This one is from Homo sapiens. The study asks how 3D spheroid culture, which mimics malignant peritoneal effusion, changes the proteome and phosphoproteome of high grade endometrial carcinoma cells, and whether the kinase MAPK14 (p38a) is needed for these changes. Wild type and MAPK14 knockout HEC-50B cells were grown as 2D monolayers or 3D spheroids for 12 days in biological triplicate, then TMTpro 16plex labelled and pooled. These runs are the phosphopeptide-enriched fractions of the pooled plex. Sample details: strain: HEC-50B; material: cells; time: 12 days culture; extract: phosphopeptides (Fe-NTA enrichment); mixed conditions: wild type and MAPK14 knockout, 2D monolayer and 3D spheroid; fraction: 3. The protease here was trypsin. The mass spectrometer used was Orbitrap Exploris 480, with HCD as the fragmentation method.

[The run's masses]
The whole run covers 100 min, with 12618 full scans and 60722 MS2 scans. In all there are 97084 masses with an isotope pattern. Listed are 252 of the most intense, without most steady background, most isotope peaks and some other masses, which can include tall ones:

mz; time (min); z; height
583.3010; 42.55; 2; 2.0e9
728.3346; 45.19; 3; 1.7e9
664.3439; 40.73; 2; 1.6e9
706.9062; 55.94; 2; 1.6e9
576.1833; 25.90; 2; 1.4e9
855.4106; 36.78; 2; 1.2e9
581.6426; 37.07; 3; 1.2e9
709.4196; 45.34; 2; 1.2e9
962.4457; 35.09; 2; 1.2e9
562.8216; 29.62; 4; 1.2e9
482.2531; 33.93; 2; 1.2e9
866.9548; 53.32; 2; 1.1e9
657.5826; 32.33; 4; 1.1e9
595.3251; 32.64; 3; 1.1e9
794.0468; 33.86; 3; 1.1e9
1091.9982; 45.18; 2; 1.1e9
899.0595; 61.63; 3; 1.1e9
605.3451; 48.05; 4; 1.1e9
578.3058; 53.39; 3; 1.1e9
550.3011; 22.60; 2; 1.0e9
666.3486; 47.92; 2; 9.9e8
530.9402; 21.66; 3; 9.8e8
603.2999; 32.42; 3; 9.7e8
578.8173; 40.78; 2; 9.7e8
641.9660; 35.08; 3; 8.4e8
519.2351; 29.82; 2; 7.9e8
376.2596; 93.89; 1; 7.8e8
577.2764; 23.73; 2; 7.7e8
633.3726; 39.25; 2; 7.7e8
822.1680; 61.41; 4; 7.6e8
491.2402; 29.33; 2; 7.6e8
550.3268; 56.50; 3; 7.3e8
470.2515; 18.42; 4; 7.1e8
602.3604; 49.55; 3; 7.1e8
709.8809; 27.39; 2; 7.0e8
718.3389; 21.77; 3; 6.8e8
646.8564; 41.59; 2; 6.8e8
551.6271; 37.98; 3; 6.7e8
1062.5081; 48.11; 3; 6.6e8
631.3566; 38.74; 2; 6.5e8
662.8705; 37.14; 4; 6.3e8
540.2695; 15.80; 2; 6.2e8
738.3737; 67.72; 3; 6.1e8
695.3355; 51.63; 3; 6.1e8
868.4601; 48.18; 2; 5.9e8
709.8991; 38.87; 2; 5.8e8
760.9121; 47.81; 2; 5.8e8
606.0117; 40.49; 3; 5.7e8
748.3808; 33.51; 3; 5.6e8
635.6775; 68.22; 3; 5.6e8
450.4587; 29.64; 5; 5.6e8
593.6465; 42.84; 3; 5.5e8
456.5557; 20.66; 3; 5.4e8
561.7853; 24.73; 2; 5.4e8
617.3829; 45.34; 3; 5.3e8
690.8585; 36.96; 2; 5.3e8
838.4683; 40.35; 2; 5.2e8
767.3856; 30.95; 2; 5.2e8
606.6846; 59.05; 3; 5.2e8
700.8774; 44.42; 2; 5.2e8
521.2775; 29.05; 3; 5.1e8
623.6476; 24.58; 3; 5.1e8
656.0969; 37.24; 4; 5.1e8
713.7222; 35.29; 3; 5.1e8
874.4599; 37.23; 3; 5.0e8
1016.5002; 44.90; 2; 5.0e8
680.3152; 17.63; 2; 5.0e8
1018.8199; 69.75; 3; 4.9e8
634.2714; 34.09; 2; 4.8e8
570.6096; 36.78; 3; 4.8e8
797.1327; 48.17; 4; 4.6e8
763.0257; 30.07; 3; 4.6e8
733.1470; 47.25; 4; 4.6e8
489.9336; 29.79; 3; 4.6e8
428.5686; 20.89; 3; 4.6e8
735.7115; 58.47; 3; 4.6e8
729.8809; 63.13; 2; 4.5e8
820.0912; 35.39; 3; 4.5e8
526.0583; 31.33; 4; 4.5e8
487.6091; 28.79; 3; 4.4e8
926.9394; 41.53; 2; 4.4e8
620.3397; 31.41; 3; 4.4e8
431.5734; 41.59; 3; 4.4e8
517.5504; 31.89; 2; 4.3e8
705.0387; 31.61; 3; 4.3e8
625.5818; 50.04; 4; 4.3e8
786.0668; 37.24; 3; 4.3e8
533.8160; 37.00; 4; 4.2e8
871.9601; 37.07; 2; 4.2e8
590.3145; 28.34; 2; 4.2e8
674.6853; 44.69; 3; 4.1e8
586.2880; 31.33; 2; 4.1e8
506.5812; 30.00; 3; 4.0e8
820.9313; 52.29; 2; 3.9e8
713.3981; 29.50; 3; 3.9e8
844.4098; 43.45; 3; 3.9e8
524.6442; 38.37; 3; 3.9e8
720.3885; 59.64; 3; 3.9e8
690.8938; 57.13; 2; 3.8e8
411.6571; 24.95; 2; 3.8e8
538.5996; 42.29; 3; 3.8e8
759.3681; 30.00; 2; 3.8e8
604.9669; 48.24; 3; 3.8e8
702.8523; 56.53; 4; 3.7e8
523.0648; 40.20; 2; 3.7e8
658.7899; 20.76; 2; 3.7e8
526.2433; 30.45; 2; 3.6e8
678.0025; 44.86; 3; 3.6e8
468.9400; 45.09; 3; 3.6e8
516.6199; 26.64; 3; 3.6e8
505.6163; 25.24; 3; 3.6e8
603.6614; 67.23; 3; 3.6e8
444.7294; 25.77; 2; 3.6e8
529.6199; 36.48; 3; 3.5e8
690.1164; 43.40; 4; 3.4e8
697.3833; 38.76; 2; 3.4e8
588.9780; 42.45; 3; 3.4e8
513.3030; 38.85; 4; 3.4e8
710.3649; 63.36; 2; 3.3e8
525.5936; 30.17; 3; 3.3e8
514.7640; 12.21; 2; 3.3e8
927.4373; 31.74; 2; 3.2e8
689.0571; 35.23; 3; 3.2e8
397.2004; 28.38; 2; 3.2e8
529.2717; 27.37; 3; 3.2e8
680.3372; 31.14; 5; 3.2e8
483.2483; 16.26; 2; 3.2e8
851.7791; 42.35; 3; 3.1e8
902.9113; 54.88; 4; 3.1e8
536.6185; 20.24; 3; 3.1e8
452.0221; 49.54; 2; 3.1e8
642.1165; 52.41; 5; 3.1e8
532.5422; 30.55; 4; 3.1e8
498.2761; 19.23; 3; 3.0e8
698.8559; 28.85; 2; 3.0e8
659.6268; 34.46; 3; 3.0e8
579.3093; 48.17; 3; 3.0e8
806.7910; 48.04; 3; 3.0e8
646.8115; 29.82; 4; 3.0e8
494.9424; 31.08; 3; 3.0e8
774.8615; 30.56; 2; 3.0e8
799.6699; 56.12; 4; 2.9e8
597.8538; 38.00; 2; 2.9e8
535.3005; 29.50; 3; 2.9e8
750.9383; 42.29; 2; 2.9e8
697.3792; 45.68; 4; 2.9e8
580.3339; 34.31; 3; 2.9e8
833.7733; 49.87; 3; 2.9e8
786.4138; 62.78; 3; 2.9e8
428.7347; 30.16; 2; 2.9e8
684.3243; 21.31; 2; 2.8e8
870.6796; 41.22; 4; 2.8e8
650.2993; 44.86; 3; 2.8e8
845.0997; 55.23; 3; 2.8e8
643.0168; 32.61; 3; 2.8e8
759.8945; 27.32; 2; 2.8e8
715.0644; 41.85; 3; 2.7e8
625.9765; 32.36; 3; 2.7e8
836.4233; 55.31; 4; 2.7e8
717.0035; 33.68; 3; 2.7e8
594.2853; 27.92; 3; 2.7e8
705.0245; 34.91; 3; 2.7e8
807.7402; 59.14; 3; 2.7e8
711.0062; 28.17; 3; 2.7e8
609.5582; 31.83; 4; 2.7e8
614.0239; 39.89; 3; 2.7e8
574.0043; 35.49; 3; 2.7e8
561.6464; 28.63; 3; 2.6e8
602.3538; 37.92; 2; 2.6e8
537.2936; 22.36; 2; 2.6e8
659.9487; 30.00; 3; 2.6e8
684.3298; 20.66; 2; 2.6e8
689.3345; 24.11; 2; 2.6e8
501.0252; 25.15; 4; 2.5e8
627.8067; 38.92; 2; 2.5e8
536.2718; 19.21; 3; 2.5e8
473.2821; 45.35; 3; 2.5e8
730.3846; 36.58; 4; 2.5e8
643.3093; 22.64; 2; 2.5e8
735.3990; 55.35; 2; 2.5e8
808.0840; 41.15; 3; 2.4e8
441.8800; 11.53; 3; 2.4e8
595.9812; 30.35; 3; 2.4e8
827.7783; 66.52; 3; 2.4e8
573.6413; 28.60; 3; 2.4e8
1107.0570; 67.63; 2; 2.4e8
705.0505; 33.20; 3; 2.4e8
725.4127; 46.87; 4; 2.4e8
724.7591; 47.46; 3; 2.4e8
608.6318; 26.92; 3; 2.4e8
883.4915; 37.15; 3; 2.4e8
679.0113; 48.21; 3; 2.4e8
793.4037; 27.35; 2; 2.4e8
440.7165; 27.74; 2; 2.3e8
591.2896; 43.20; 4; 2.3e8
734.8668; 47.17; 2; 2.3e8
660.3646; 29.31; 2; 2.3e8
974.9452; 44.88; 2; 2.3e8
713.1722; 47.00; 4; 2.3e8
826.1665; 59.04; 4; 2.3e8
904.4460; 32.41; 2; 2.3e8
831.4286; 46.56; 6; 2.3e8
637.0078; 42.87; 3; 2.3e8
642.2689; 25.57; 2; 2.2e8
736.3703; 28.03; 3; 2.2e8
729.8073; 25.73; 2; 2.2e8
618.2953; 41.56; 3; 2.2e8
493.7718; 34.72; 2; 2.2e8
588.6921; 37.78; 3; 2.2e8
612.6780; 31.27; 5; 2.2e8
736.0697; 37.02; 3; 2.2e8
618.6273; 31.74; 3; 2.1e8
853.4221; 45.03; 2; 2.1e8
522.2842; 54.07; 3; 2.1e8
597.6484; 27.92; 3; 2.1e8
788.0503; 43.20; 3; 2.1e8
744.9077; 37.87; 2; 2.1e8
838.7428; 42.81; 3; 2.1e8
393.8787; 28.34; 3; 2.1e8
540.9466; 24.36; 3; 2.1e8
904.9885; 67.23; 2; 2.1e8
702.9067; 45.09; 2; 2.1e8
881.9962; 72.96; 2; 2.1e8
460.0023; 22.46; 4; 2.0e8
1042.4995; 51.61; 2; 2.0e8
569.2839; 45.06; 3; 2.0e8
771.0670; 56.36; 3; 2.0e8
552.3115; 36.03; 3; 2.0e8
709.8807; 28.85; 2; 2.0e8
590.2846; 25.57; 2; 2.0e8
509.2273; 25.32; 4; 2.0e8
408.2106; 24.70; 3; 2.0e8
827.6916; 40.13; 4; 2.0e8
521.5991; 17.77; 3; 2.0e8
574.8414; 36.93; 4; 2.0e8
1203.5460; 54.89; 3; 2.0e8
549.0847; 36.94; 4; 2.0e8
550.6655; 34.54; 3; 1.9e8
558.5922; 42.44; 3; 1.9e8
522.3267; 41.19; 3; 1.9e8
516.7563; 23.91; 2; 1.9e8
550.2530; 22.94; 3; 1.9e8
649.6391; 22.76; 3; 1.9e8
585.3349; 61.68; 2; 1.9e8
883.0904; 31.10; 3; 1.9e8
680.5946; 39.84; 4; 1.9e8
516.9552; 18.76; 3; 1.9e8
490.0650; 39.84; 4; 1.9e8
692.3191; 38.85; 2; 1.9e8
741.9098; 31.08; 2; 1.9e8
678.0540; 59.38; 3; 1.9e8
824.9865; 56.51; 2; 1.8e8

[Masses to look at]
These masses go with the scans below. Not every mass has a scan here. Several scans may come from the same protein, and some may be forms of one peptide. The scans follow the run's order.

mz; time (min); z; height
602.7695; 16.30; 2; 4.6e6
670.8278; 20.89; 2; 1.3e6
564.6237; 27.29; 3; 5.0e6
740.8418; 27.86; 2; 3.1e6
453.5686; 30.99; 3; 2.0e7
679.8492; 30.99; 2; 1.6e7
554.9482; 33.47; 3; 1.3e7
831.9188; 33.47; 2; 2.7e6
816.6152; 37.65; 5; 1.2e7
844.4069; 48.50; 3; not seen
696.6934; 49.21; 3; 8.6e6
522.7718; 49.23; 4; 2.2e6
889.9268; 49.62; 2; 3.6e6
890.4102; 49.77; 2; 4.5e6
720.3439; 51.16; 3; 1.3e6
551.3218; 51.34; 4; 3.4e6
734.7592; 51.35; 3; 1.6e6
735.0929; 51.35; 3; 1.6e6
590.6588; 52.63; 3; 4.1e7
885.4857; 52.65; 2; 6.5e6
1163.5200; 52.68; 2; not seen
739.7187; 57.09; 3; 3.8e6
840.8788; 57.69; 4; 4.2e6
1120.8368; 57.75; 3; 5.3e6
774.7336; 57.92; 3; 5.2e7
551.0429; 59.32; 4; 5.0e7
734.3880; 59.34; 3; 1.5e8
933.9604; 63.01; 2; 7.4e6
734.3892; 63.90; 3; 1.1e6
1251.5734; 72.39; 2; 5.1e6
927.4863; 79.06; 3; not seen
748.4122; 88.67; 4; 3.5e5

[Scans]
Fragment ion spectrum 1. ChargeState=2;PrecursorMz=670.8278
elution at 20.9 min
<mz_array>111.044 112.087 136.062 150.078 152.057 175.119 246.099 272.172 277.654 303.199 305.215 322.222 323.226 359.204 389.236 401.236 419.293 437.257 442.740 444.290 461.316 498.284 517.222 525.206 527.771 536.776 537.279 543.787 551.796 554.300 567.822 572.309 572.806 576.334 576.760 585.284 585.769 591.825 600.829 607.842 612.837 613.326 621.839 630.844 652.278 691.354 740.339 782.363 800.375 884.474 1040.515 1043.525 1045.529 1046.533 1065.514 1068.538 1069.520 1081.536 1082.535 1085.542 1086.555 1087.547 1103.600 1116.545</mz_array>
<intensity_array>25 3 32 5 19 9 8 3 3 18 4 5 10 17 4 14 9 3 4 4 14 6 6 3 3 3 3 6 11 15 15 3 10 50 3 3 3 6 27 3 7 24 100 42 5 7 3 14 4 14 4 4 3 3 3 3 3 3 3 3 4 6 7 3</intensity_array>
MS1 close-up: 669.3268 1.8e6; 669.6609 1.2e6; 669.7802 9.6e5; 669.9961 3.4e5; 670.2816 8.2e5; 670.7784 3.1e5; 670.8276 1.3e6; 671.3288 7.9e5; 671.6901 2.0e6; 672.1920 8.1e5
Leading candidate: not identified

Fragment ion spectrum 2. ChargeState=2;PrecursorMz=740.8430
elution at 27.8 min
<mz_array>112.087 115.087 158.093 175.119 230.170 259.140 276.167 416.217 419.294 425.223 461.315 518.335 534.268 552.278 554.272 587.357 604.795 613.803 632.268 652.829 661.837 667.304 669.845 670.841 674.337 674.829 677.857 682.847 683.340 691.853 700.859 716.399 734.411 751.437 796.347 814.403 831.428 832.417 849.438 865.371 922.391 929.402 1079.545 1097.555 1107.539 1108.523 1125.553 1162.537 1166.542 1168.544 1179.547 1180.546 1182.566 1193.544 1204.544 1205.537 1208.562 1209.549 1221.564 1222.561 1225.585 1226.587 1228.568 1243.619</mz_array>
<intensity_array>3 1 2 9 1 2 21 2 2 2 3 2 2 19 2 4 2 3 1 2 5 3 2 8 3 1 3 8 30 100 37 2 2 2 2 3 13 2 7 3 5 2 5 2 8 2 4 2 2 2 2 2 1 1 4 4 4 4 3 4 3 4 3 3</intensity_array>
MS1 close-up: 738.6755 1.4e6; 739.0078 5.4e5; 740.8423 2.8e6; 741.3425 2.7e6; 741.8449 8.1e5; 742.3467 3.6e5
Leading candidate: [TMTpro]-RGS[Phospho]EDFETR
Confidence in the match: 99%
Ions assigned:
m/z 175.119: y1
m/z 276.167: y2
m/z 552.278: y4
m/z 667.304: y5
m/z 796.347: y6
m/z 461.315: b1
m/z 518.335: b2
m/z 929.402: b5
m/z 158.093: y1-17
m/z 259.140: y2-17
m/z 534.268: y4-18
m/z 865.371: y7-98
m/z 922.391: y8-98
m/z 587.357: b3-98
m/z 716.399: b4-98
m/z 831.428: b5-98
m/z 416.217: b5-98^2
m/z 1107.539: b7-98
m/z 554.272: b7-98^2
m/z 604.795: b8-98^2
m/z 691.853: p-98^2
m/z 112.087: imm. R-17

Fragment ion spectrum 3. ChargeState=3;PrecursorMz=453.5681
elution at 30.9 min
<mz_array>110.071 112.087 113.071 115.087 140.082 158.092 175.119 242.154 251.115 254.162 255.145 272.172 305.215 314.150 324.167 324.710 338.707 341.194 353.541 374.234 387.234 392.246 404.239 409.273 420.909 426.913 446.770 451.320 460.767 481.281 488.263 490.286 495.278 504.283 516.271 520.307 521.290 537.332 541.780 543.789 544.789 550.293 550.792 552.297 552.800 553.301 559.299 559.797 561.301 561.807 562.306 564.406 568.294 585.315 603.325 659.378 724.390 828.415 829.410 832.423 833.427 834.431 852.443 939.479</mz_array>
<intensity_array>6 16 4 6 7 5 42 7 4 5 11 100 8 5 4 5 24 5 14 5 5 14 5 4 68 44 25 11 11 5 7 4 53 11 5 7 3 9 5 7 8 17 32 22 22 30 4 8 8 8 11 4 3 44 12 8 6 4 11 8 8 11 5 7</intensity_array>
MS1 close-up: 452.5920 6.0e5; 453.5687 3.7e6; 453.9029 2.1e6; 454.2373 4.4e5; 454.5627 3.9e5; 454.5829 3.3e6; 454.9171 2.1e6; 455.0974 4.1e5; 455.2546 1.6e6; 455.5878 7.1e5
Leading candidate: [TMTpro]-SQRPFS[Phospho]PR
Confidence in the match: 99%
Ions assigned:
m/z 175.119: y1
m/z 272.172: y2
m/z 392.246: b1
m/z 520.307: b2
m/z 338.707: b3^2
m/z 387.234: b4^2
m/z 460.767: b5^2
m/z 158.092: y1-17
m/z 254.162: y2-18
m/z 255.145: y2-17
m/z 341.194: y3-98
m/z 488.263: y4-98
m/z 585.315: y5-98
m/z 659.378: b3-17
m/z 495.278: b6-98^2
m/z 420.909: p-98^3
m/z 112.087: imm. R-17
m/z 305.215: whole tag

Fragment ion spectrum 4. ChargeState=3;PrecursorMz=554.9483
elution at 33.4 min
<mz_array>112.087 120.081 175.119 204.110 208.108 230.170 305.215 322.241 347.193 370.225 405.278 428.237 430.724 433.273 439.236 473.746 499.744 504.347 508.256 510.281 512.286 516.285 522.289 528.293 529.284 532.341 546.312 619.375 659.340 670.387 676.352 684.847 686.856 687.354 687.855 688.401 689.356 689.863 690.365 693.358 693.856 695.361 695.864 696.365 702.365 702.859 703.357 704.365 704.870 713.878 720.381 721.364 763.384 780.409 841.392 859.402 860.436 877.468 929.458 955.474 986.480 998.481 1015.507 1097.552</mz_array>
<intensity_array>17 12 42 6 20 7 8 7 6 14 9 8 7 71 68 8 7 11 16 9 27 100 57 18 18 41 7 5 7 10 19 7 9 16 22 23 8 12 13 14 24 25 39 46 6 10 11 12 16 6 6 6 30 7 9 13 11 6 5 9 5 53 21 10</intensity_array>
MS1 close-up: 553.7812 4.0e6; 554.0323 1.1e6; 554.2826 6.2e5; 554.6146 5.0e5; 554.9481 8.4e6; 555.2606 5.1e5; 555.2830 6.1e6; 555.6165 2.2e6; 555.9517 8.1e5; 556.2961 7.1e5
Leading candidate: [TMTpro]-QVSS[Phospho]PSFTNRR
Confidence in the match: 99%
Ions assigned:
m/z 175.119: y1
m/z 546.312: y4
m/z 347.193: y5^2
m/z 780.409: y6
m/z 877.468: y7
m/z 439.236: y7^2
m/z 433.273: b1
m/z 532.341: b2
m/z 619.375: b3
m/z 428.237: y3-17
m/z 529.284: y4-17
m/z 676.352: y5-17
m/z 763.384: y6-17
m/z 860.436: y7-17
m/z 430.724: y7-17^2
m/z 473.746: y8-98^2
m/z 688.401: b4-98
m/z 405.278: a1
m/z 504.347: a2
m/z 522.289: p-98^3
m/z 703.357: PSFTNR internal
m/z 112.087: imm. R-17
m/z 120.081: imm. F
m/z 305.215: whole tag

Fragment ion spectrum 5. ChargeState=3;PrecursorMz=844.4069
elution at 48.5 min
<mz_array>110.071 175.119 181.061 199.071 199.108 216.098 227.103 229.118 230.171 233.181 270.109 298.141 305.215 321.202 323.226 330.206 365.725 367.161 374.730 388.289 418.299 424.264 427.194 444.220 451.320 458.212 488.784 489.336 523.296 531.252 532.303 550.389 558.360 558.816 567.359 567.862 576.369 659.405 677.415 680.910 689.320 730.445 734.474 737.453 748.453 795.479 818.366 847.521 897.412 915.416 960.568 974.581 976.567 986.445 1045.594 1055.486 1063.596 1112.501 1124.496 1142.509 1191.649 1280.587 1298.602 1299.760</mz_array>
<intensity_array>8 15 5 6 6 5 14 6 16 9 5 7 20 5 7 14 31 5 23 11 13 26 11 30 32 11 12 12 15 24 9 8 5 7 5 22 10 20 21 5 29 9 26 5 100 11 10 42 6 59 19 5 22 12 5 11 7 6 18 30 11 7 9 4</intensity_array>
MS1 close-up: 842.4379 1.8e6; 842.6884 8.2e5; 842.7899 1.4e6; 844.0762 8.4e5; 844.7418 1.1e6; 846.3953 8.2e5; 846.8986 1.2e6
Leading candidate: [TMTpro]-LASTAVESAGVSS[Phospho]APEGTSPGDR with an M+1 precursor
Confidence in the match: 90%
Alternatives: [TMTpro]-LASTAVESAGVS[Phospho]SAPEGTSPGDR with an M+1 precursor (10%)
Positional isomers that this scan does not fully resolve.
Ions assigned for the leading candidate:
m/z 175.119: y1
m/z 444.220: y4
m/z 531.252: y5
m/z 689.320: y7
m/z 818.366: y8
m/z 915.416: y9
m/z 458.212: y9^2
m/z 986.445: y10
m/z 418.299: b1
m/z 489.336: b2
m/z 576.369: b3
m/z 677.415: b4
m/z 748.453: b5
m/z 847.521: b6
m/z 976.567: b7
m/z 1063.596: b8
m/z 1191.649: b10
m/z 427.194: y4-17
m/z 897.412: y9-18
m/z 1055.486: y11-98
m/z 1142.509: y12-98
m/z 1298.602: y14-98
m/z 558.360: b3-18
m/z 659.405: b4-18
m/z 730.445: b5-18
m/z 1045.594: b8-18
m/z 199.108: PE-28 internal
m/z 216.098: SAG internal
m/z 227.103: PE internal
m/z 229.118: VE internal
m/z 270.109: PGD internal
m/z 298.141: APE internal
m/z 305.215: whole tag

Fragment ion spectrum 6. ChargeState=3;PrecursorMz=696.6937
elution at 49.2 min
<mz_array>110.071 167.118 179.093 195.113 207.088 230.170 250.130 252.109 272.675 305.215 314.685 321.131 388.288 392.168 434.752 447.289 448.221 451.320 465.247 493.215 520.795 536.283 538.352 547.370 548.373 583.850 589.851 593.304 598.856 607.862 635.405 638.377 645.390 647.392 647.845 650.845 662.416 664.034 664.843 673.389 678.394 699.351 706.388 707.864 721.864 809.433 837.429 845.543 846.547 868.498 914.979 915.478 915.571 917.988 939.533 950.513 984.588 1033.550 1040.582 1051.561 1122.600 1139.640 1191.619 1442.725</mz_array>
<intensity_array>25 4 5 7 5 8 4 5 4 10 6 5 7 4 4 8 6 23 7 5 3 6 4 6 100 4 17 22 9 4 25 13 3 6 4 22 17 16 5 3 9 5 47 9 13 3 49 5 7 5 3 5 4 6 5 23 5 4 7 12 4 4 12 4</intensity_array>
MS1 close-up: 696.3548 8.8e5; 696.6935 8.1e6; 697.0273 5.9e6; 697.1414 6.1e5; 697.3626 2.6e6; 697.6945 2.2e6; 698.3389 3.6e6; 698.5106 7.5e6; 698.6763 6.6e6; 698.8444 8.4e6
Leading candidate: [TMTpro]-C[Carbamidomethyl]AGIMITAS[Phospho]HNPK[TMTpro]
Confidence in the match: 99%
Ions assigned:
m/z 451.320: y1
m/z 548.373: y2
m/z 662.416: y3
m/z 465.247: b1
m/z 536.283: b2
m/z 593.304: b3
m/z 706.388: b4
m/z 837.429: b5
m/z 950.513: b6
m/z 1051.561: b7
m/z 1122.600: b8
m/z 645.390: y3-17
m/z 868.498: y5-98
m/z 434.752: y5-98^2
m/z 939.533: y6-98
m/z 1040.582: y7-98
m/z 520.795: y7-98^2
m/z 1033.550: b7-18
m/z 1191.619: b9-98
m/z 664.843: b10-98^2
m/z 1442.725: b11-98
m/z 721.864: b11-98^2
m/z 678.394: a4
m/z 809.433: a5
m/z 664.034: p-98^3
m/z 252.109: HN internal
m/z 110.071: imm. H
m/z 305.215: whole tag

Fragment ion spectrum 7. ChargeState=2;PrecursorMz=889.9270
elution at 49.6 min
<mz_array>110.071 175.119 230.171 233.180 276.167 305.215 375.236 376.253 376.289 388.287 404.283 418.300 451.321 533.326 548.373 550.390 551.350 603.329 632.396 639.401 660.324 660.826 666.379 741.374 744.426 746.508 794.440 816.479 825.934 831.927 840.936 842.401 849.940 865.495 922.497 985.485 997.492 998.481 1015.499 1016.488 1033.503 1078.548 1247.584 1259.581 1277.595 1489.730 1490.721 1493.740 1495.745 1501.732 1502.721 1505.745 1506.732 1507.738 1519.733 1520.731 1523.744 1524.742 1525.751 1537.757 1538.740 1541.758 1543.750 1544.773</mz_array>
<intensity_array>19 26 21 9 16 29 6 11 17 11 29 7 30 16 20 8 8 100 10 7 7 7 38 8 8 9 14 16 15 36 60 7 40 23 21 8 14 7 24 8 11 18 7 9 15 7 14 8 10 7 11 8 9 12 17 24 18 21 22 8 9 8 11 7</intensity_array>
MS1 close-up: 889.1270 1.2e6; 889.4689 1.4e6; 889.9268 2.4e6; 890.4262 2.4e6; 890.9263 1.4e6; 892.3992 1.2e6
Leading candidate: [TMTpro]-VFDQQSS[Phospho]PMVTR
Confidence in the match: 90%
Alternatives: [TMTpro]-VFDQQS[Phospho]SPMVTR (10%)
Positional isomers that this scan does not fully resolve.
Ions assigned for the leading candidate:
m/z 175.119: y1
m/z 276.167: y2
m/z 375.236: y3
m/z 603.329: y5
m/z 404.283: b1
m/z 551.350: b2
m/z 666.379: b3
m/z 794.440: b4
m/z 922.497: b5
m/z 1015.499: y9-98
m/z 1277.595: y11-98
m/z 1078.548: b7-98
m/z 376.289: a1
m/z 840.936: p-98^2
m/z 305.215: whole tag

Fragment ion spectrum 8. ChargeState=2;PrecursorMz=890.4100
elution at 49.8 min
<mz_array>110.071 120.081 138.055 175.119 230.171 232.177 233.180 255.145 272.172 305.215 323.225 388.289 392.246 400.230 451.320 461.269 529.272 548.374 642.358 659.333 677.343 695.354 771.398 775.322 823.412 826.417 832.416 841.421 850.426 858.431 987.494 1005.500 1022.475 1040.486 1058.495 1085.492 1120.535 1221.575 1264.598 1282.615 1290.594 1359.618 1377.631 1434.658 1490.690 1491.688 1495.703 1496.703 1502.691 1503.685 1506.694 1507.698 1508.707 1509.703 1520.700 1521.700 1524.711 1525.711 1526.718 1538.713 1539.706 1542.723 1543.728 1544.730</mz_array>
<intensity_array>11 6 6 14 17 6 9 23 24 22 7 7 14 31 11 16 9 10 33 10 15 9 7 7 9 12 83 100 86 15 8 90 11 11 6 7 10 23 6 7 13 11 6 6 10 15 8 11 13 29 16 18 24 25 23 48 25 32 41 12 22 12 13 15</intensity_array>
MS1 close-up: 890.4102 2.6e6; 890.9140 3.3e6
Leading candidate: [TMTpro]-SS[Phospho]TDFSELEQPR
Confidence in the match: 98%
Ions assigned:
m/z 175.119: y1
m/z 272.172: y2
m/z 400.230: y3
m/z 529.272: y4
m/z 642.358: y5
m/z 771.398: y6
m/z 858.431: y7
m/z 1005.500: y8
m/z 1120.535: y9
m/z 1221.575: y10
m/z 392.246: b1
m/z 775.322: b4
m/z 255.145: y2-17
m/z 987.494: y8-18
m/z 1290.594: y11-98
m/z 461.269: b2-98
m/z 677.343: b4-98
m/z 1040.486: b7-98
m/z 1282.615: b9-98
m/z 841.421: p-98^2
m/z 120.081: imm. F
m/z 305.215: whole tag

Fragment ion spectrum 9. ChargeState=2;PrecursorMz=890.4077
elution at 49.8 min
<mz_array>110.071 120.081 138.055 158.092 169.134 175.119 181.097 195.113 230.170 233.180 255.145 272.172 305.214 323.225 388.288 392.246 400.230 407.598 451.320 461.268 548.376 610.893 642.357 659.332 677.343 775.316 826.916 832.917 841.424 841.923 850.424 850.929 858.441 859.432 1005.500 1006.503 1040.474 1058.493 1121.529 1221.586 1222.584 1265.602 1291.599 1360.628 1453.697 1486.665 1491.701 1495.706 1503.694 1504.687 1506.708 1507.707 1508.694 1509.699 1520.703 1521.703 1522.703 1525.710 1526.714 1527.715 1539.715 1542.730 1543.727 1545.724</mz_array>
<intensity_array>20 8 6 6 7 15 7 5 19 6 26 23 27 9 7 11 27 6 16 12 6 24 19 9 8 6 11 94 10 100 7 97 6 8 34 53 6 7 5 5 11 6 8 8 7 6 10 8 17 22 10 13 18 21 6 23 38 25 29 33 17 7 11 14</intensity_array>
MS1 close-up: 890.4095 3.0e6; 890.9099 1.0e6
The same precursor as scan 8 and at about the same time. Recurring here: that scan's b1, b4, y1, y2, y3, y5, y8 and y10.
Leading candidate: [TMTpro]-SS[Phospho]TDFSELEQPR
Confidence in the match: 95%
Ions assigned:
m/z 175.119: y1
m/z 272.172: y2
m/z 400.230: y3
m/z 642.357: y5
m/z 1005.500: y8
m/z 1221.586: y10
m/z 392.246: b1
m/z 775.316: b4
m/z 158.092: y1-17
m/z 255.145: y2-17
m/z 461.268: b2-98
m/z 677.343: b4-98
m/z 841.424: p-98^2
m/z 120.081: imm. F
m/z 305.214: whole tag

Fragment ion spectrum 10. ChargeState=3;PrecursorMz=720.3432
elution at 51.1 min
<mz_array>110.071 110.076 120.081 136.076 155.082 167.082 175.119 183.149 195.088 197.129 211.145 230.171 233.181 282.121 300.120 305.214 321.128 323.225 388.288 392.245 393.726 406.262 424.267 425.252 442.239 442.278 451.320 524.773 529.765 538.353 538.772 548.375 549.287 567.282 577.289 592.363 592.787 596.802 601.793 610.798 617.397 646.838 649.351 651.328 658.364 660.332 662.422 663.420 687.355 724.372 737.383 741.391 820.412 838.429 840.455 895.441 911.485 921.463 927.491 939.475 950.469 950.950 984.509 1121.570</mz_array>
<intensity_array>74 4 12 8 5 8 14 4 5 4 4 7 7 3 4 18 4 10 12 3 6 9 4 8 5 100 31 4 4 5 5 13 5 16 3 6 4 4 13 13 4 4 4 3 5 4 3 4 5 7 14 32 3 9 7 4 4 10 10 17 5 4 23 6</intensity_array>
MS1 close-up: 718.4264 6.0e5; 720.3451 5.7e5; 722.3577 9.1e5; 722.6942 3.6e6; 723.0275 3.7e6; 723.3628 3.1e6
Leading candidate: [TMTpro]-TFS[Phospho]DTTHGSVPSDPLGR with an M+1 precursor
Confidence in the match: 75%
Alternatives: [TMTpro]-TFSDT[Phospho]THGSVPSDPLGR with an M+1 precursor (15%)
Positional isomers that this scan does not fully resolve.
Ions assigned for the leading candidate:
m/z 175.119: y1
m/z 442.278: y4
m/z 741.391: y7
m/z 840.455: y8
m/z 927.491: y9
m/z 984.509: y10
m/z 1121.570: y11
m/z 406.262: b1
m/z 424.267: y4-18
m/z 425.252: y4-17
m/z 737.383: b4-98
m/z 838.429: b5-98
m/z 939.475: b6-98
m/z 538.772: b7-98^2
m/z 567.282: b8-98^2
m/z 610.798: b9-98^2
m/z 660.332: b10-98^2
m/z 687.355: p-98^3
m/z 183.149: PL-28 internal
m/z 195.088: HG internal
m/z 197.129: VP internal
m/z 211.145: PL internal
m/z 282.121: HGS internal
m/z 300.120: PSD internal
m/z 110.071: imm. H
m/z 120.081: imm. F
m/z 305.214: whole tag

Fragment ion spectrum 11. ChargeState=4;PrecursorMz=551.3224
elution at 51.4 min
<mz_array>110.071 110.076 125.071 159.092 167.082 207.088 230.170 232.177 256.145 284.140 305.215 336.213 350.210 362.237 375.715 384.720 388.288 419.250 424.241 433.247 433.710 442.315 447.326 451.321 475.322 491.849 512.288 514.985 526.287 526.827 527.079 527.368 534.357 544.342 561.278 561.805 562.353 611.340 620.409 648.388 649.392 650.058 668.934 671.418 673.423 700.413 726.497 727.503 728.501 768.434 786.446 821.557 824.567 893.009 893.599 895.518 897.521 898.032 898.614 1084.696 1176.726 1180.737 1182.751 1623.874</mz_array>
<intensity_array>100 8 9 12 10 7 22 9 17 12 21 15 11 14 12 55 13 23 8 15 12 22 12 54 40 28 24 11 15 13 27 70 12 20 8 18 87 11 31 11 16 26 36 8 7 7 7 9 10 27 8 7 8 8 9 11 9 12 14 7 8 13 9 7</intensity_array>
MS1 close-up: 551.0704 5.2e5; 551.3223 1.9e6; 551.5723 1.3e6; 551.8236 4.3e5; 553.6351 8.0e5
Leading candidate: [TMTpro]-GLSHS[Phospho]PWAVK[TMTpro]K[TMTpro]
Confidence in the match: 99%
Ions assigned:
m/z 451.321: y1
m/z 442.315: y2^2
m/z 491.849: y3^2
m/z 527.368: y4^2
m/z 620.409: y5^2
m/z 668.934: y6^2
m/z 362.237: b1
m/z 475.322: b2
m/z 562.353: b3
m/z 350.210: b4^2
m/z 433.710: b5^2
m/z 544.342: b3-18
m/z 768.434: b5-98
m/z 384.720: b5-98^2
m/z 433.247: b6-98^2
m/z 526.287: b7-98^2
m/z 561.805: b8-98^2
m/z 611.340: b9-98^2
m/z 447.326: a2
m/z 534.357: a3
m/z 526.827: p-98^4
m/z 256.145: PW-28 internal
m/z 284.140: PW internal
m/z 110.071: imm. H
m/z 159.092: imm. W
m/z 305.215: whole tag
m/z 527.079: p-98^4+i

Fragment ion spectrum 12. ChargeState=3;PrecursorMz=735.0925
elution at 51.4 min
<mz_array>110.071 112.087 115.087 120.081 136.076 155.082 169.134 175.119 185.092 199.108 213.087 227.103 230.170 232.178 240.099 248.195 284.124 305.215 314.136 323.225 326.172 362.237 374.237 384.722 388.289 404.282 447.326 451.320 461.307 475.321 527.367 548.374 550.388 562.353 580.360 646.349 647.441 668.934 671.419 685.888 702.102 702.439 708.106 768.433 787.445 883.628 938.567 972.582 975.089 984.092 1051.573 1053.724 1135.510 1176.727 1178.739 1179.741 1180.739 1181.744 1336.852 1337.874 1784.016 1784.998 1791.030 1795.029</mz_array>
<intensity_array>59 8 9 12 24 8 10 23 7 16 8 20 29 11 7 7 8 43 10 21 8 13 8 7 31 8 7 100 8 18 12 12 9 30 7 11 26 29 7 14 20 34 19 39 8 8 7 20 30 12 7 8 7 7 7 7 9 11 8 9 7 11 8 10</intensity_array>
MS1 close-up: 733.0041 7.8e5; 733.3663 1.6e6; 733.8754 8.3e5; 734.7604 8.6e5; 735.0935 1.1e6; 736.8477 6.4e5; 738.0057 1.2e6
Leading candidate: [TMTpro]-GLSHS[Phospho]PWAVK[TMTpro]K[TMTpro] with an M+1 precursor
Confidence in the match: 99%
Ions assigned:
m/z 451.320: y1
m/z 883.628: y2
m/z 1053.724: y4
m/z 527.367: y4^2
m/z 1336.852: y6
m/z 668.934: y6^2
m/z 362.237: b1
m/z 475.321: b2
m/z 562.353: b3
m/z 768.433: b5-98
m/z 384.722: b5-98^2
m/z 1051.573: b7-98
m/z 447.326: a2
m/z 702.102: p-98^3
m/z 110.071: imm. H
m/z 305.215: whole tag
m/z 702.439: p-98^3+i

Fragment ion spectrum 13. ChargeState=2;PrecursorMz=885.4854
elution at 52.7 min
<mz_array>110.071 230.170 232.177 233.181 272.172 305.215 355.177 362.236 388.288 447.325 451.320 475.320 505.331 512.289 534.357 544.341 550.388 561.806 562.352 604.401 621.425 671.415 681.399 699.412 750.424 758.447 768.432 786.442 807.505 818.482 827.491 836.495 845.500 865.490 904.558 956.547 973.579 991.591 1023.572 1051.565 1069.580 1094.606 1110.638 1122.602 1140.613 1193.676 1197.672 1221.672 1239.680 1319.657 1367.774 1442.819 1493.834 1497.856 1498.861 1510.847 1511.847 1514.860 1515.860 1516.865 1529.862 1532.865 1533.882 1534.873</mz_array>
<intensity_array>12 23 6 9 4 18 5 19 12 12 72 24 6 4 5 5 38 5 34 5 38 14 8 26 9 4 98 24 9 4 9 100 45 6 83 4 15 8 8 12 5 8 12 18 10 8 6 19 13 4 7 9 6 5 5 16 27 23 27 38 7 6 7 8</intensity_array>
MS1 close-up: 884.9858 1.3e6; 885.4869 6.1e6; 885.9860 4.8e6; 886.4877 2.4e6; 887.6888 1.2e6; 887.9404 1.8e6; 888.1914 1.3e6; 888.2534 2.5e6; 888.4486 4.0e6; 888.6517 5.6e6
Compared with scan 11, the neutral mass is about 432.30 Da lighter. The peaks in common include scan 11's b1, b2, b3 and y1.
Leading candidate: [TMTpro]-GLSHS[Phospho]PWAVK[TMTpro]
Confidence in the match: 99%
Ions assigned:
m/z 451.320: y1
m/z 550.388: y2
m/z 621.425: y3
m/z 807.505: y4
m/z 904.558: y5
m/z 362.236: b1
m/z 475.320: b2
m/z 562.352: b3
m/z 699.412: b4
m/z 1319.657: b9
m/z 604.401: y3-17
m/z 973.579: y6-98
m/z 1110.638: y7-98
m/z 1197.672: y8-98
m/z 544.341: b3-18
m/z 681.399: b4-18
m/z 768.432: b5-98
m/z 865.490: b6-98
m/z 1051.565: b7-98
m/z 1122.602: b8-98
m/z 561.806: b8-98^2
m/z 1221.672: b9-98
m/z 447.325: a2
m/z 534.357: a3
m/z 671.415: a4
m/z 836.495: p-98^2
m/z 355.177: PWA internal
m/z 110.071: imm. H
m/z 305.215: whole tag

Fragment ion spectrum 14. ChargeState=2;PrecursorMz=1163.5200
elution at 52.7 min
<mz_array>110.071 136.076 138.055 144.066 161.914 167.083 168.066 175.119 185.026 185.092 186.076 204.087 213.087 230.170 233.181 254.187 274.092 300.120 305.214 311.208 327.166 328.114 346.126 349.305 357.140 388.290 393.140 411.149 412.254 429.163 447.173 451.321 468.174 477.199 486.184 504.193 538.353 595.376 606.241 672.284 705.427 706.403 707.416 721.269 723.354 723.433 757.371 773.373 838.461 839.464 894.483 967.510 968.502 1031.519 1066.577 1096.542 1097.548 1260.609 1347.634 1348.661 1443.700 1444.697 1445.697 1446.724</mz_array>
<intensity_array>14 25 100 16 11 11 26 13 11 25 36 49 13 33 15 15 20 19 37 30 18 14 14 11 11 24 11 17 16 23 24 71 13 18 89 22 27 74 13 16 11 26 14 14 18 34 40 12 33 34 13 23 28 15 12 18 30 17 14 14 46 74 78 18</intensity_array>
Leading candidate: [Acetyl]-STDTGVS[Phospho]LPSYEEDQGSK[TMTpro]
Confidence in the match: 99%
Ions assigned:
m/z 451.321: y1
m/z 538.353: y2
m/z 595.376: y3
m/z 723.433: y4
m/z 838.461: y5
m/z 967.510: y6
m/z 1096.542: y7
m/z 1443.700: y10
m/z 346.126: b3
m/z 447.173: b4
m/z 504.193: b5
m/z 705.427: y4-18
m/z 706.403: y4-17
m/z 213.087: b2-18
m/z 328.114: b3-18
m/z 429.163: b4-18
m/z 486.184: b5-18
m/z 672.284: b7-98
m/z 477.199: PSYE internal
m/z 606.241: PSYEE internal
m/z 721.269: PSYEED internal
m/z 136.076: imm. Y
m/z 305.214: whole tag
m/z 839.464: y5+i
m/z 1444.697: y10+i
m/z 1445.697: y10+2i

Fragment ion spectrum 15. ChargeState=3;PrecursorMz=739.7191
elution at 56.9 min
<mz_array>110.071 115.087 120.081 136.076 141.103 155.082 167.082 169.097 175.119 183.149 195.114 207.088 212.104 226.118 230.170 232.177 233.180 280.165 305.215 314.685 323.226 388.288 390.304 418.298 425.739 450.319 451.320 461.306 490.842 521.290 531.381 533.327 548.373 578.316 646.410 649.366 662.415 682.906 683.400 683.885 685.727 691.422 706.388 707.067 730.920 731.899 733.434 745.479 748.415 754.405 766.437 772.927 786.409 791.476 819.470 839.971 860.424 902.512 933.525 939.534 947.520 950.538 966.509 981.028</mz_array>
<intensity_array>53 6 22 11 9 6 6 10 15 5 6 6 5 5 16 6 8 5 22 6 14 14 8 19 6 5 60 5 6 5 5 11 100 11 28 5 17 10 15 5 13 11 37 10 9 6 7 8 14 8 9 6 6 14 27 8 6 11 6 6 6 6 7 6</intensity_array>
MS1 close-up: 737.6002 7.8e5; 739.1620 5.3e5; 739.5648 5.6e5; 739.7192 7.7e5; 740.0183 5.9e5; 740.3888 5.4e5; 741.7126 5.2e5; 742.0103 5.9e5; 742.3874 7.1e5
Against scan 6, the neutral mass is about 129.08 Da heavier. Shared peaks include that scan's y1, y2 and y3. Shifted by that mass: scan 6's b5 to 966.509 (b6 here).
Leading candidate: [TMTpro]-LC[Carbamidomethyl]AGIM[Oxidation]ITAS[Phospho]HNPK[TMTpro]
Confidence in the match: 85%
Alternatives: [TMTpro]-LC[Carbamidomethyl]AGIM[Oxidation]IT[Phospho]ASHNPK[TMTpro] (10%)
Positional isomers that this scan does not fully resolve.
Ions assigned for the leading candidate:
m/z 451.320: y1
m/z 548.373: y2
m/z 662.415: y3
m/z 418.298: b1
m/z 649.366: b3
m/z 706.388: b4
m/z 819.470: b5
m/z 966.509: b6
m/z 939.534: y6-98
m/z 902.512: b6-64
m/z 786.409: b12-98^2
m/z 390.304: a1
m/z 791.476: a5
m/z 707.067: p-98^3
m/z 212.104: NP internal
m/z 110.071: imm. H
m/z 305.215: whole tag

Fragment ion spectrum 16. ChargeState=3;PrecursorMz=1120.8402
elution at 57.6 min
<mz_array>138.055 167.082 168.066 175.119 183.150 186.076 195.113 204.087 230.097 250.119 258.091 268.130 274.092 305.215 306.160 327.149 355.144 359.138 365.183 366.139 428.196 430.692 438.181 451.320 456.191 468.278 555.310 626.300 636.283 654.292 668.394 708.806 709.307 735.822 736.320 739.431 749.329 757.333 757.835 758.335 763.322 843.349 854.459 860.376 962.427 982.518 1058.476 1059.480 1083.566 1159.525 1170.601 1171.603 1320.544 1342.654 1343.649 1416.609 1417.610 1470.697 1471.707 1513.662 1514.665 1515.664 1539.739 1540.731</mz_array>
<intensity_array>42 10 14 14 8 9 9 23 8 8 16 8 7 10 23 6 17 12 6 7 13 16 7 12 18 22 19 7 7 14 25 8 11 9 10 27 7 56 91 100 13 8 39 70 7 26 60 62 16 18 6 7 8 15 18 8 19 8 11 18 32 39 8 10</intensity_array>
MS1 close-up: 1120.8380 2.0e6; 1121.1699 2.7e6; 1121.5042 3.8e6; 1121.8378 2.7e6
Leading candidate: [TMTpro]-YSLADQTSGDQS[Phospho]PLPPC[Carbamidomethyl]TPTPPC[Carbamidomethyl]AEMR
Confidence in the match: 99%
Ions assigned:
m/z 175.119: y1
m/z 306.160: y2
m/z 763.322: y6
m/z 860.376: y7
m/z 430.692: y7^2
m/z 1058.476: y9
m/z 1159.525: y10
m/z 1416.609: y12
m/z 708.806: y12^2
m/z 1513.662: y13
m/z 757.333: y13^2
m/z 468.278: b1
m/z 555.310: b2
m/z 668.394: b3
m/z 739.431: b4
m/z 854.459: b5
m/z 982.518: b6
m/z 1083.566: b7
m/z 1170.601: b8
m/z 1342.654: b10
m/z 1470.697: b11
m/z 843.349: y7-17
m/z 1539.739: b12-98
m/z 195.113: PP internal
m/z 230.097: PC[Carbamidomethyl]-28 internal
m/z 258.091: PC[Carbamidomethyl] internal
m/z 355.144: PPC[Carbamidomethyl] internal
m/z 359.138: PC[Carbamidomethyl]T internal
m/z 456.191: PPC[Carbamidomethyl]T internal
m/z 654.292: PPC[Carbamidomethyl]TPT internal
m/z 305.215: whole tag
m/z 709.307: y12^2+i
m/z 757.835: y13^2+i
m/z 758.335: y13^2+2i
m/z 1059.480: y9+i
m/z 1171.603: b8+i
m/z 1343.649: b10+i
m/z 1471.707: b11+i
m/z 1514.665: y13+i
m/z 1515.664: y13+2i
m/z 1540.731: b12-98+i

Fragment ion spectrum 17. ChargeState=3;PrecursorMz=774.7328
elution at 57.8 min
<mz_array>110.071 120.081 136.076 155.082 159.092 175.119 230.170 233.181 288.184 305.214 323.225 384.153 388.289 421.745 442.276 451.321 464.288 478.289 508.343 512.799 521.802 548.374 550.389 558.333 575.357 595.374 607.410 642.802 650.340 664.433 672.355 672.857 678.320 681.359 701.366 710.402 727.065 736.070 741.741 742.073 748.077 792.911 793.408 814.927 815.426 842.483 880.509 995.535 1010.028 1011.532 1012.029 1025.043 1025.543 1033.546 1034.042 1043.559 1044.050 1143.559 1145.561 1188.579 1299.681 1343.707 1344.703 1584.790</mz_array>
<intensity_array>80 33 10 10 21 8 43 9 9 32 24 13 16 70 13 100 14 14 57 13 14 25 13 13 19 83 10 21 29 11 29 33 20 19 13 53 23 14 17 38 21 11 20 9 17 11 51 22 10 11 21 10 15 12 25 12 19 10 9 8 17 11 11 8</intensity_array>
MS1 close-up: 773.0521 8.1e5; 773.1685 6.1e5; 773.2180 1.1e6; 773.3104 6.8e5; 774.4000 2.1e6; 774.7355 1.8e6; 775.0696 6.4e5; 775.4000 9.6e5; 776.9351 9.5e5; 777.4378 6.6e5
Leading candidate: [TMTpro]-NRPTS[Phospho]ISWDGLDSGK[TMTpro] with an M+1 precursor
Confidence in the match: 85%
Alternatives: [TMTpro]-NRPT[Phospho]SISWDGLDSGK[TMTpro] with an M+1 precursor (10%)
Positional isomers that this scan does not fully resolve.
Ions assigned for the leading candidate:
m/z 451.321: y1
m/z 508.343: y2
m/z 595.374: y3
m/z 710.402: y4
m/z 880.509: y6
m/z 995.535: y7
m/z 575.357: b2
m/z 288.184: b2^2
m/z 558.333: b2-17
m/z 842.483: b5-98
m/z 421.745: b5-98^2
m/z 478.289: b6-98^2
m/z 521.802: b7-98^2
m/z 1343.707: b9-98
m/z 672.355: b9-98^2
m/z 814.927: b12-98^2
m/z 741.741: p-98^3
m/z 159.092: imm. W
m/z 305.214: whole tag
m/z 672.857: b9-98^2+i
m/z 742.073: p-98^3+i
m/z 815.426: b12-98^2+i
m/z 1344.703: b9-98+i

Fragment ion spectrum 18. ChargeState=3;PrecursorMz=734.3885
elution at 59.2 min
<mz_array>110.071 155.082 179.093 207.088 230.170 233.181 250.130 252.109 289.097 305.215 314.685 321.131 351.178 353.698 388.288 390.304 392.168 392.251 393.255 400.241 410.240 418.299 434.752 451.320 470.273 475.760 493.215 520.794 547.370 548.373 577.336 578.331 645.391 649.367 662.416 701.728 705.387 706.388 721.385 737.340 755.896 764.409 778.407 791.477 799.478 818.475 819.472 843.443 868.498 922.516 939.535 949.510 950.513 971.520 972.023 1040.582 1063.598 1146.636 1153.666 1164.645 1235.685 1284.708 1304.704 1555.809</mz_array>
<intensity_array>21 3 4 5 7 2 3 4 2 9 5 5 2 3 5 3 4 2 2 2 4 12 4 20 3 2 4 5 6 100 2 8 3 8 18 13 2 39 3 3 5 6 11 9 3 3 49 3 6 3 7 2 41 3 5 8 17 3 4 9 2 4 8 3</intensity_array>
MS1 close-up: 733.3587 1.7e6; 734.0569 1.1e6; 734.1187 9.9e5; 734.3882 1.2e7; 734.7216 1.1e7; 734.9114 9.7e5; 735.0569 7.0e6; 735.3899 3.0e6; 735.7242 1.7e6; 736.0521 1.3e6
Against scan 15, the neutral mass is about 15.99 Da lighter. The peaks in common include scan 15's b1, b3, b4, b5, y1, y2 and y3. Shifted by that mass: that scan's b6 to 950.513.
Leading candidate: [TMTpro]-LC[Carbamidomethyl]AGIMITAS[Phospho]HNPK[TMTpro]
Confidence in the match: 99%
Ions assigned:
m/z 451.320: y1
m/z 548.373: y2
m/z 662.416: y3
m/z 799.478: y4
m/z 400.241: y4^2
m/z 418.299: b1
m/z 578.331: b2
m/z 649.367: b3
m/z 706.388: b4
m/z 819.472: b5
m/z 950.513: b6
m/z 1063.598: b7
m/z 1164.645: b8
m/z 1235.685: b9
m/z 645.391: y3-17
m/z 868.498: y5-98
m/z 434.752: y5-98^2
m/z 939.535: y6-98
m/z 470.273: y6-98^2
m/z 1040.582: y7-98
m/z 520.794: y7-98^2
m/z 1153.666: y8-98
m/z 577.336: y8-98^2
m/z 1284.708: y9-98
m/z 843.443: y13-98^2
m/z 1146.636: b8-18
m/z 1304.704: b10-98
m/z 721.385: b11-98^2
m/z 1555.809: b12-98
m/z 778.407: b12-98^2
m/z 390.304: a1
m/z 791.477: a5
m/z 922.516: a6
m/z 701.728: p-98^3
m/z 252.109: HN internal
m/z 289.097: C[Carbamidomethyl]AG internal
m/z 110.071: imm. H
m/z 305.215: whole tag

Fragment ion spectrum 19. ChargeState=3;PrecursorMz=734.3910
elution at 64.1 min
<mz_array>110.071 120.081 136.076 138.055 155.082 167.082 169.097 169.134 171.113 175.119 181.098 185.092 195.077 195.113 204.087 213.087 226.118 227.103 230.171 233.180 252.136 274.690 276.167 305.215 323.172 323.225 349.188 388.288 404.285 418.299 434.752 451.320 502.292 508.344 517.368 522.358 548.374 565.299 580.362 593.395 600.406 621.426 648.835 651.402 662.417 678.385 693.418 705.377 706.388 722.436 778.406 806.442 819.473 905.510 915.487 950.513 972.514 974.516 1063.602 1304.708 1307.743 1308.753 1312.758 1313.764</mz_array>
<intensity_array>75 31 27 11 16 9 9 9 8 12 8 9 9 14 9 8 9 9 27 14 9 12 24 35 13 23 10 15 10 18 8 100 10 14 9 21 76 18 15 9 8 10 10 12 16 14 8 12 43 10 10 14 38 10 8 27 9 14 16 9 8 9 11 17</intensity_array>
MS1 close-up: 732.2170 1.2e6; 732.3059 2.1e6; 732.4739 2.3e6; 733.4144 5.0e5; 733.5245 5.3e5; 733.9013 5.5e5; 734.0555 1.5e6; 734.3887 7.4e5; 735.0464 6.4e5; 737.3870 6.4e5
The same precursor as scan 18, but 5 min later. Shared peaks include scan 18's b1, b4, b5, b6, b7, y1, y2 and y3.
Leading candidate: [TMTpro]-LC[Carbamidomethyl]AGIMITAS[Phospho]HNPK[TMTpro]
Confidence in the match: 95%
Ions assigned:
m/z 451.320: y1
m/z 548.374: y2
m/z 274.690: y2^2
m/z 662.417: y3
m/z 418.299: b1
m/z 706.388: b4
m/z 819.473: b5
m/z 950.513: b6
m/z 1063.602: b7
m/z 434.752: y5-98^2
m/z 1304.708: b10-98
m/z 778.406: b12-98^2
m/z 171.113: GI internal
m/z 110.071: imm. H
m/z 305.215: whole tag

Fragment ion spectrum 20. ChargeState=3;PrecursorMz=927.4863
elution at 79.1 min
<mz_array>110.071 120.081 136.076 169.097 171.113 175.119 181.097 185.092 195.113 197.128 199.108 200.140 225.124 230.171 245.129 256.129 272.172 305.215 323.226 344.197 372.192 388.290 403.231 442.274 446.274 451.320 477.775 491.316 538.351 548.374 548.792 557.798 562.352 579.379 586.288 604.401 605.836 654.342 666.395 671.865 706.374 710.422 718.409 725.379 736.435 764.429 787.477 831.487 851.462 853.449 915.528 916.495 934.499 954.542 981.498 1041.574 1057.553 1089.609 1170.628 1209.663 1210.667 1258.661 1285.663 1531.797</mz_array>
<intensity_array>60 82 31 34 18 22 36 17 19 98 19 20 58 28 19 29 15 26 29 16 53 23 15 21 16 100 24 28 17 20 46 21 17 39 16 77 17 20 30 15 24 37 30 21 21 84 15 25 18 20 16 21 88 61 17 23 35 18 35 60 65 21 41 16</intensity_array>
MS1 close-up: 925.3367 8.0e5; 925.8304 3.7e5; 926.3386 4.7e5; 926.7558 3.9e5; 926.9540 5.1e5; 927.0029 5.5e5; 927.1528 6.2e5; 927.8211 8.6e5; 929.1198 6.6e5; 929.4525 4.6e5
Leading candidate: [TMTpro]-SVLC[Carbamidomethyl]ST[Phospho]PTINIPASPFMQK[TMTpro] with an M+1 precursor
Confidence in the match: 90%
Ions assigned:
m/z 451.320: y1
m/z 579.379: y2
m/z 710.422: y3
m/z 954.542: y5
m/z 477.775: y5^2
m/z 1041.574: y6
m/z 1209.663: y8
m/z 491.316: b2
m/z 604.401: b3
m/z 764.429: b4
m/z 851.462: b5
m/z 562.352: y2-17
m/z 934.499: b6-98
m/z 736.435: a4
m/z 256.129: PAS internal
m/z 120.081: imm. F
m/z 305.215: whole tag
m/z 1210.667: y8+i

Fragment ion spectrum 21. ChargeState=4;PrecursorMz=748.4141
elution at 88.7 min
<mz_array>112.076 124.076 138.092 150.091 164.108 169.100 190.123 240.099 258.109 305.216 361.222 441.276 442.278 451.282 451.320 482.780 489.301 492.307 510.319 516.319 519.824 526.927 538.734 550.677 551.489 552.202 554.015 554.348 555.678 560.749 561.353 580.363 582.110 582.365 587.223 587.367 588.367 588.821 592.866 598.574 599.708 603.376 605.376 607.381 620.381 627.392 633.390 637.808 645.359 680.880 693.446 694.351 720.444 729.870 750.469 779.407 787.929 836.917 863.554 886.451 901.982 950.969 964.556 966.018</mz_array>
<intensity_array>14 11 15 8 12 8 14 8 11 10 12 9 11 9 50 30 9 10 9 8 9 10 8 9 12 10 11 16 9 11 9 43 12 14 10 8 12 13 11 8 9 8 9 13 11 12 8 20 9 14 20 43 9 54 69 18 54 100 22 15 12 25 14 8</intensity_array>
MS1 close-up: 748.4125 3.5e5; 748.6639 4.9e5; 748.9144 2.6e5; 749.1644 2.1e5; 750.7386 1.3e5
Leading candidate: [TMTpro]-ASRYS[Phospho]IPDLAVDVEQVIGLEK[TMTpro]
Confidence in the match: 70%
Alternatives: [TMTpro]-AS[Phospho]RYSIPDLAVDVEQVIGLEK[TMTpro] (20%)
Positional isomers that this scan does not fully resolve.
Ions assigned for the leading candidate:
m/z 451.320: y1
m/z 580.363: y2
m/z 693.446: y3
m/z 750.469: y4
m/z 863.554: y5
m/z 637.808: b8^2
m/z 694.351: b9^2
m/z 729.870: b10^2
m/z 779.407: b11^2
m/z 836.917: b12^2
m/z 886.451: b13^2
m/z 950.969: b14^2
m/z 964.556: b6-98
m/z 482.780: b6-98^2
m/z 588.821: b8-98^2
m/z 645.359: b9-98^2
m/z 680.880: b10-98^2
m/z 787.929: b12-98^2
m/z 901.982: b14-98^2
m/z 966.018: b15-98^2
m/z 240.099: EQ-18 internal
m/z 258.109: EQ internal
m/z 305.216: whole tag

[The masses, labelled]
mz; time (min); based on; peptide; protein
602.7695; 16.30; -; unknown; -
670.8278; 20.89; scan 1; unknown; -
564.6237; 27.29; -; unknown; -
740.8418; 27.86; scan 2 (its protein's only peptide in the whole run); [TMTpro]-RGS[Phospho]EDFETR; BCLAF3 (rests on one peptide)
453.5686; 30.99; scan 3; [TMTpro]-SQRPFS[Phospho]PR; LUZP1
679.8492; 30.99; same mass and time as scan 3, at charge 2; [TMTpro]-SQRPFS[Phospho]PR; LUZP1
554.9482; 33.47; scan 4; [TMTpro]-QVSS[Phospho]PSFTNRR; LUZP1
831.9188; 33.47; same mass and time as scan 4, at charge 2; [TMTpro]-QVSS[Phospho]PSFTNRR; LUZP1
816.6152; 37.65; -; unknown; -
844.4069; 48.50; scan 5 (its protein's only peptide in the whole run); [TMTpro]-LASTAVESAGVSS[Phospho]APEGTSPGDR with an M+1 precursor (site uncertain); CCDC8 (rests on one peptide)
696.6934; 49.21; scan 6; [TMTpro]-C[Carbamidomethyl]AGIMITAS[Phospho]HNPK[TMTpro]; PGM2
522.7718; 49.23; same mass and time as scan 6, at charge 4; [TMTpro]-C[Carbamidomethyl]AGIMITAS[Phospho]HNPK[TMTpro]; PGM2
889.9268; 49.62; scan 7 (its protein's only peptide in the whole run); [TMTpro]-VFDQQSS[Phospho]PMVTR (site uncertain); INPPL1 (rests on one peptide)
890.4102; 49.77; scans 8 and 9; [TMTpro]-SS[Phospho]TDFSELEQPR; LUZP1
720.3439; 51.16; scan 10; [TMTpro]-TFS[Phospho]DTTHGSVPSDPLGR with an M+1 precursor (site uncertain); LUZP1
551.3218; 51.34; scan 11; [TMTpro]-GLSHS[Phospho]PWAVK[TMTpro]K[TMTpro]; PBK
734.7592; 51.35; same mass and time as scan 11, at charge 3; [TMTpro]-GLSHS[Phospho]PWAVK[TMTpro]K[TMTpro]; PBK
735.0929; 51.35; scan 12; [TMTpro]-GLSHS[Phospho]PWAVK[TMTpro]K[TMTpro] with an M+1 precursor; PBK
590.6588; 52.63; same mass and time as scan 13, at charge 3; [TMTpro]-GLSHS[Phospho]PWAVK[TMTpro]; PBK
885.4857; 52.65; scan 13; [TMTpro]-GLSHS[Phospho]PWAVK[TMTpro]; PBK
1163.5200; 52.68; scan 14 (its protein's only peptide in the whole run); [Acetyl]-STDTGVS[Phospho]LPSYEEDQGSK[TMTpro]; HIGD1A (rests on one peptide)
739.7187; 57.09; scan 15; [TMTpro]-LC[Carbamidomethyl]AGIM[Oxidation]ITAS[Phospho]HNPK[TMTpro] (site uncertain); PGM2
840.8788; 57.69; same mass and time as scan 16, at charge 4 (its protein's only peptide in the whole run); [TMTpro]-YSLADQTSGDQS[Phospho]PLPPC[Carbamidomethyl]TPTPPC[Carbamidomethyl]AEMR; PTPN11 (rests on one peptide)
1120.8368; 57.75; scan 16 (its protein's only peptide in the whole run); [TMTpro]-YSLADQTSGDQS[Phospho]PLPPC[Carbamidomethyl]TPTPPC[Carbamidomethyl]AEMR; PTPN11 (rests on one peptide)
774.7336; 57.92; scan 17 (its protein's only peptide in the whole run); [TMTpro]-NRPTS[Phospho]ISWDGLDSGK[TMTpro] with an M+1 precursor (site uncertain); PEBP1 (rests on one peptide)
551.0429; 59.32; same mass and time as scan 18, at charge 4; [TMTpro]-LC[Carbamidomethyl]AGIMITAS[Phospho]HNPK[TMTpro]; PGM2
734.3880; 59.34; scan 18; [TMTpro]-LC[Carbamidomethyl]AGIMITAS[Phospho]HNPK[TMTpro]; PGM2
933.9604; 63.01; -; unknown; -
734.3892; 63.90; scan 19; [TMTpro]-LC[Carbamidomethyl]AGIMITAS[Phospho]HNPK[TMTpro]; PGM2
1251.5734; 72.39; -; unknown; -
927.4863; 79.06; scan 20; [TMTpro]-SVLC[Carbamidomethyl]ST[Phospho]PTINIPASPFMQK[TMTpro] with an M+1 precursor; PBK
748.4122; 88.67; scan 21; [TMTpro]-ASRYS[Phospho]IPDLAVDVEQVIGLEK[TMTpro] (site uncertain); RAPGEF2

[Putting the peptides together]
- Scans 3, 4, 8, 9 and 10: 4 peptides of Leucine zipper protein 1 (LUZP1, Q86V48). These scans cover residues 420-430, 510-526, 740-747 and 956-967 of its 1076 residues.
- Scans 6, 15, 18 and 19: 2 peptides of Phosphopentomutase (PGM2, Q96G03). These scans cover residues 156-169 of its 612 residues.
- Scans 11, 12, 13 and 20: 3 peptides of Lymphokine-activated killer T-cell-originated protein kinase (PBK, Q96KB5). These scans cover residues 19-37 and 55-65 of its 322 residues.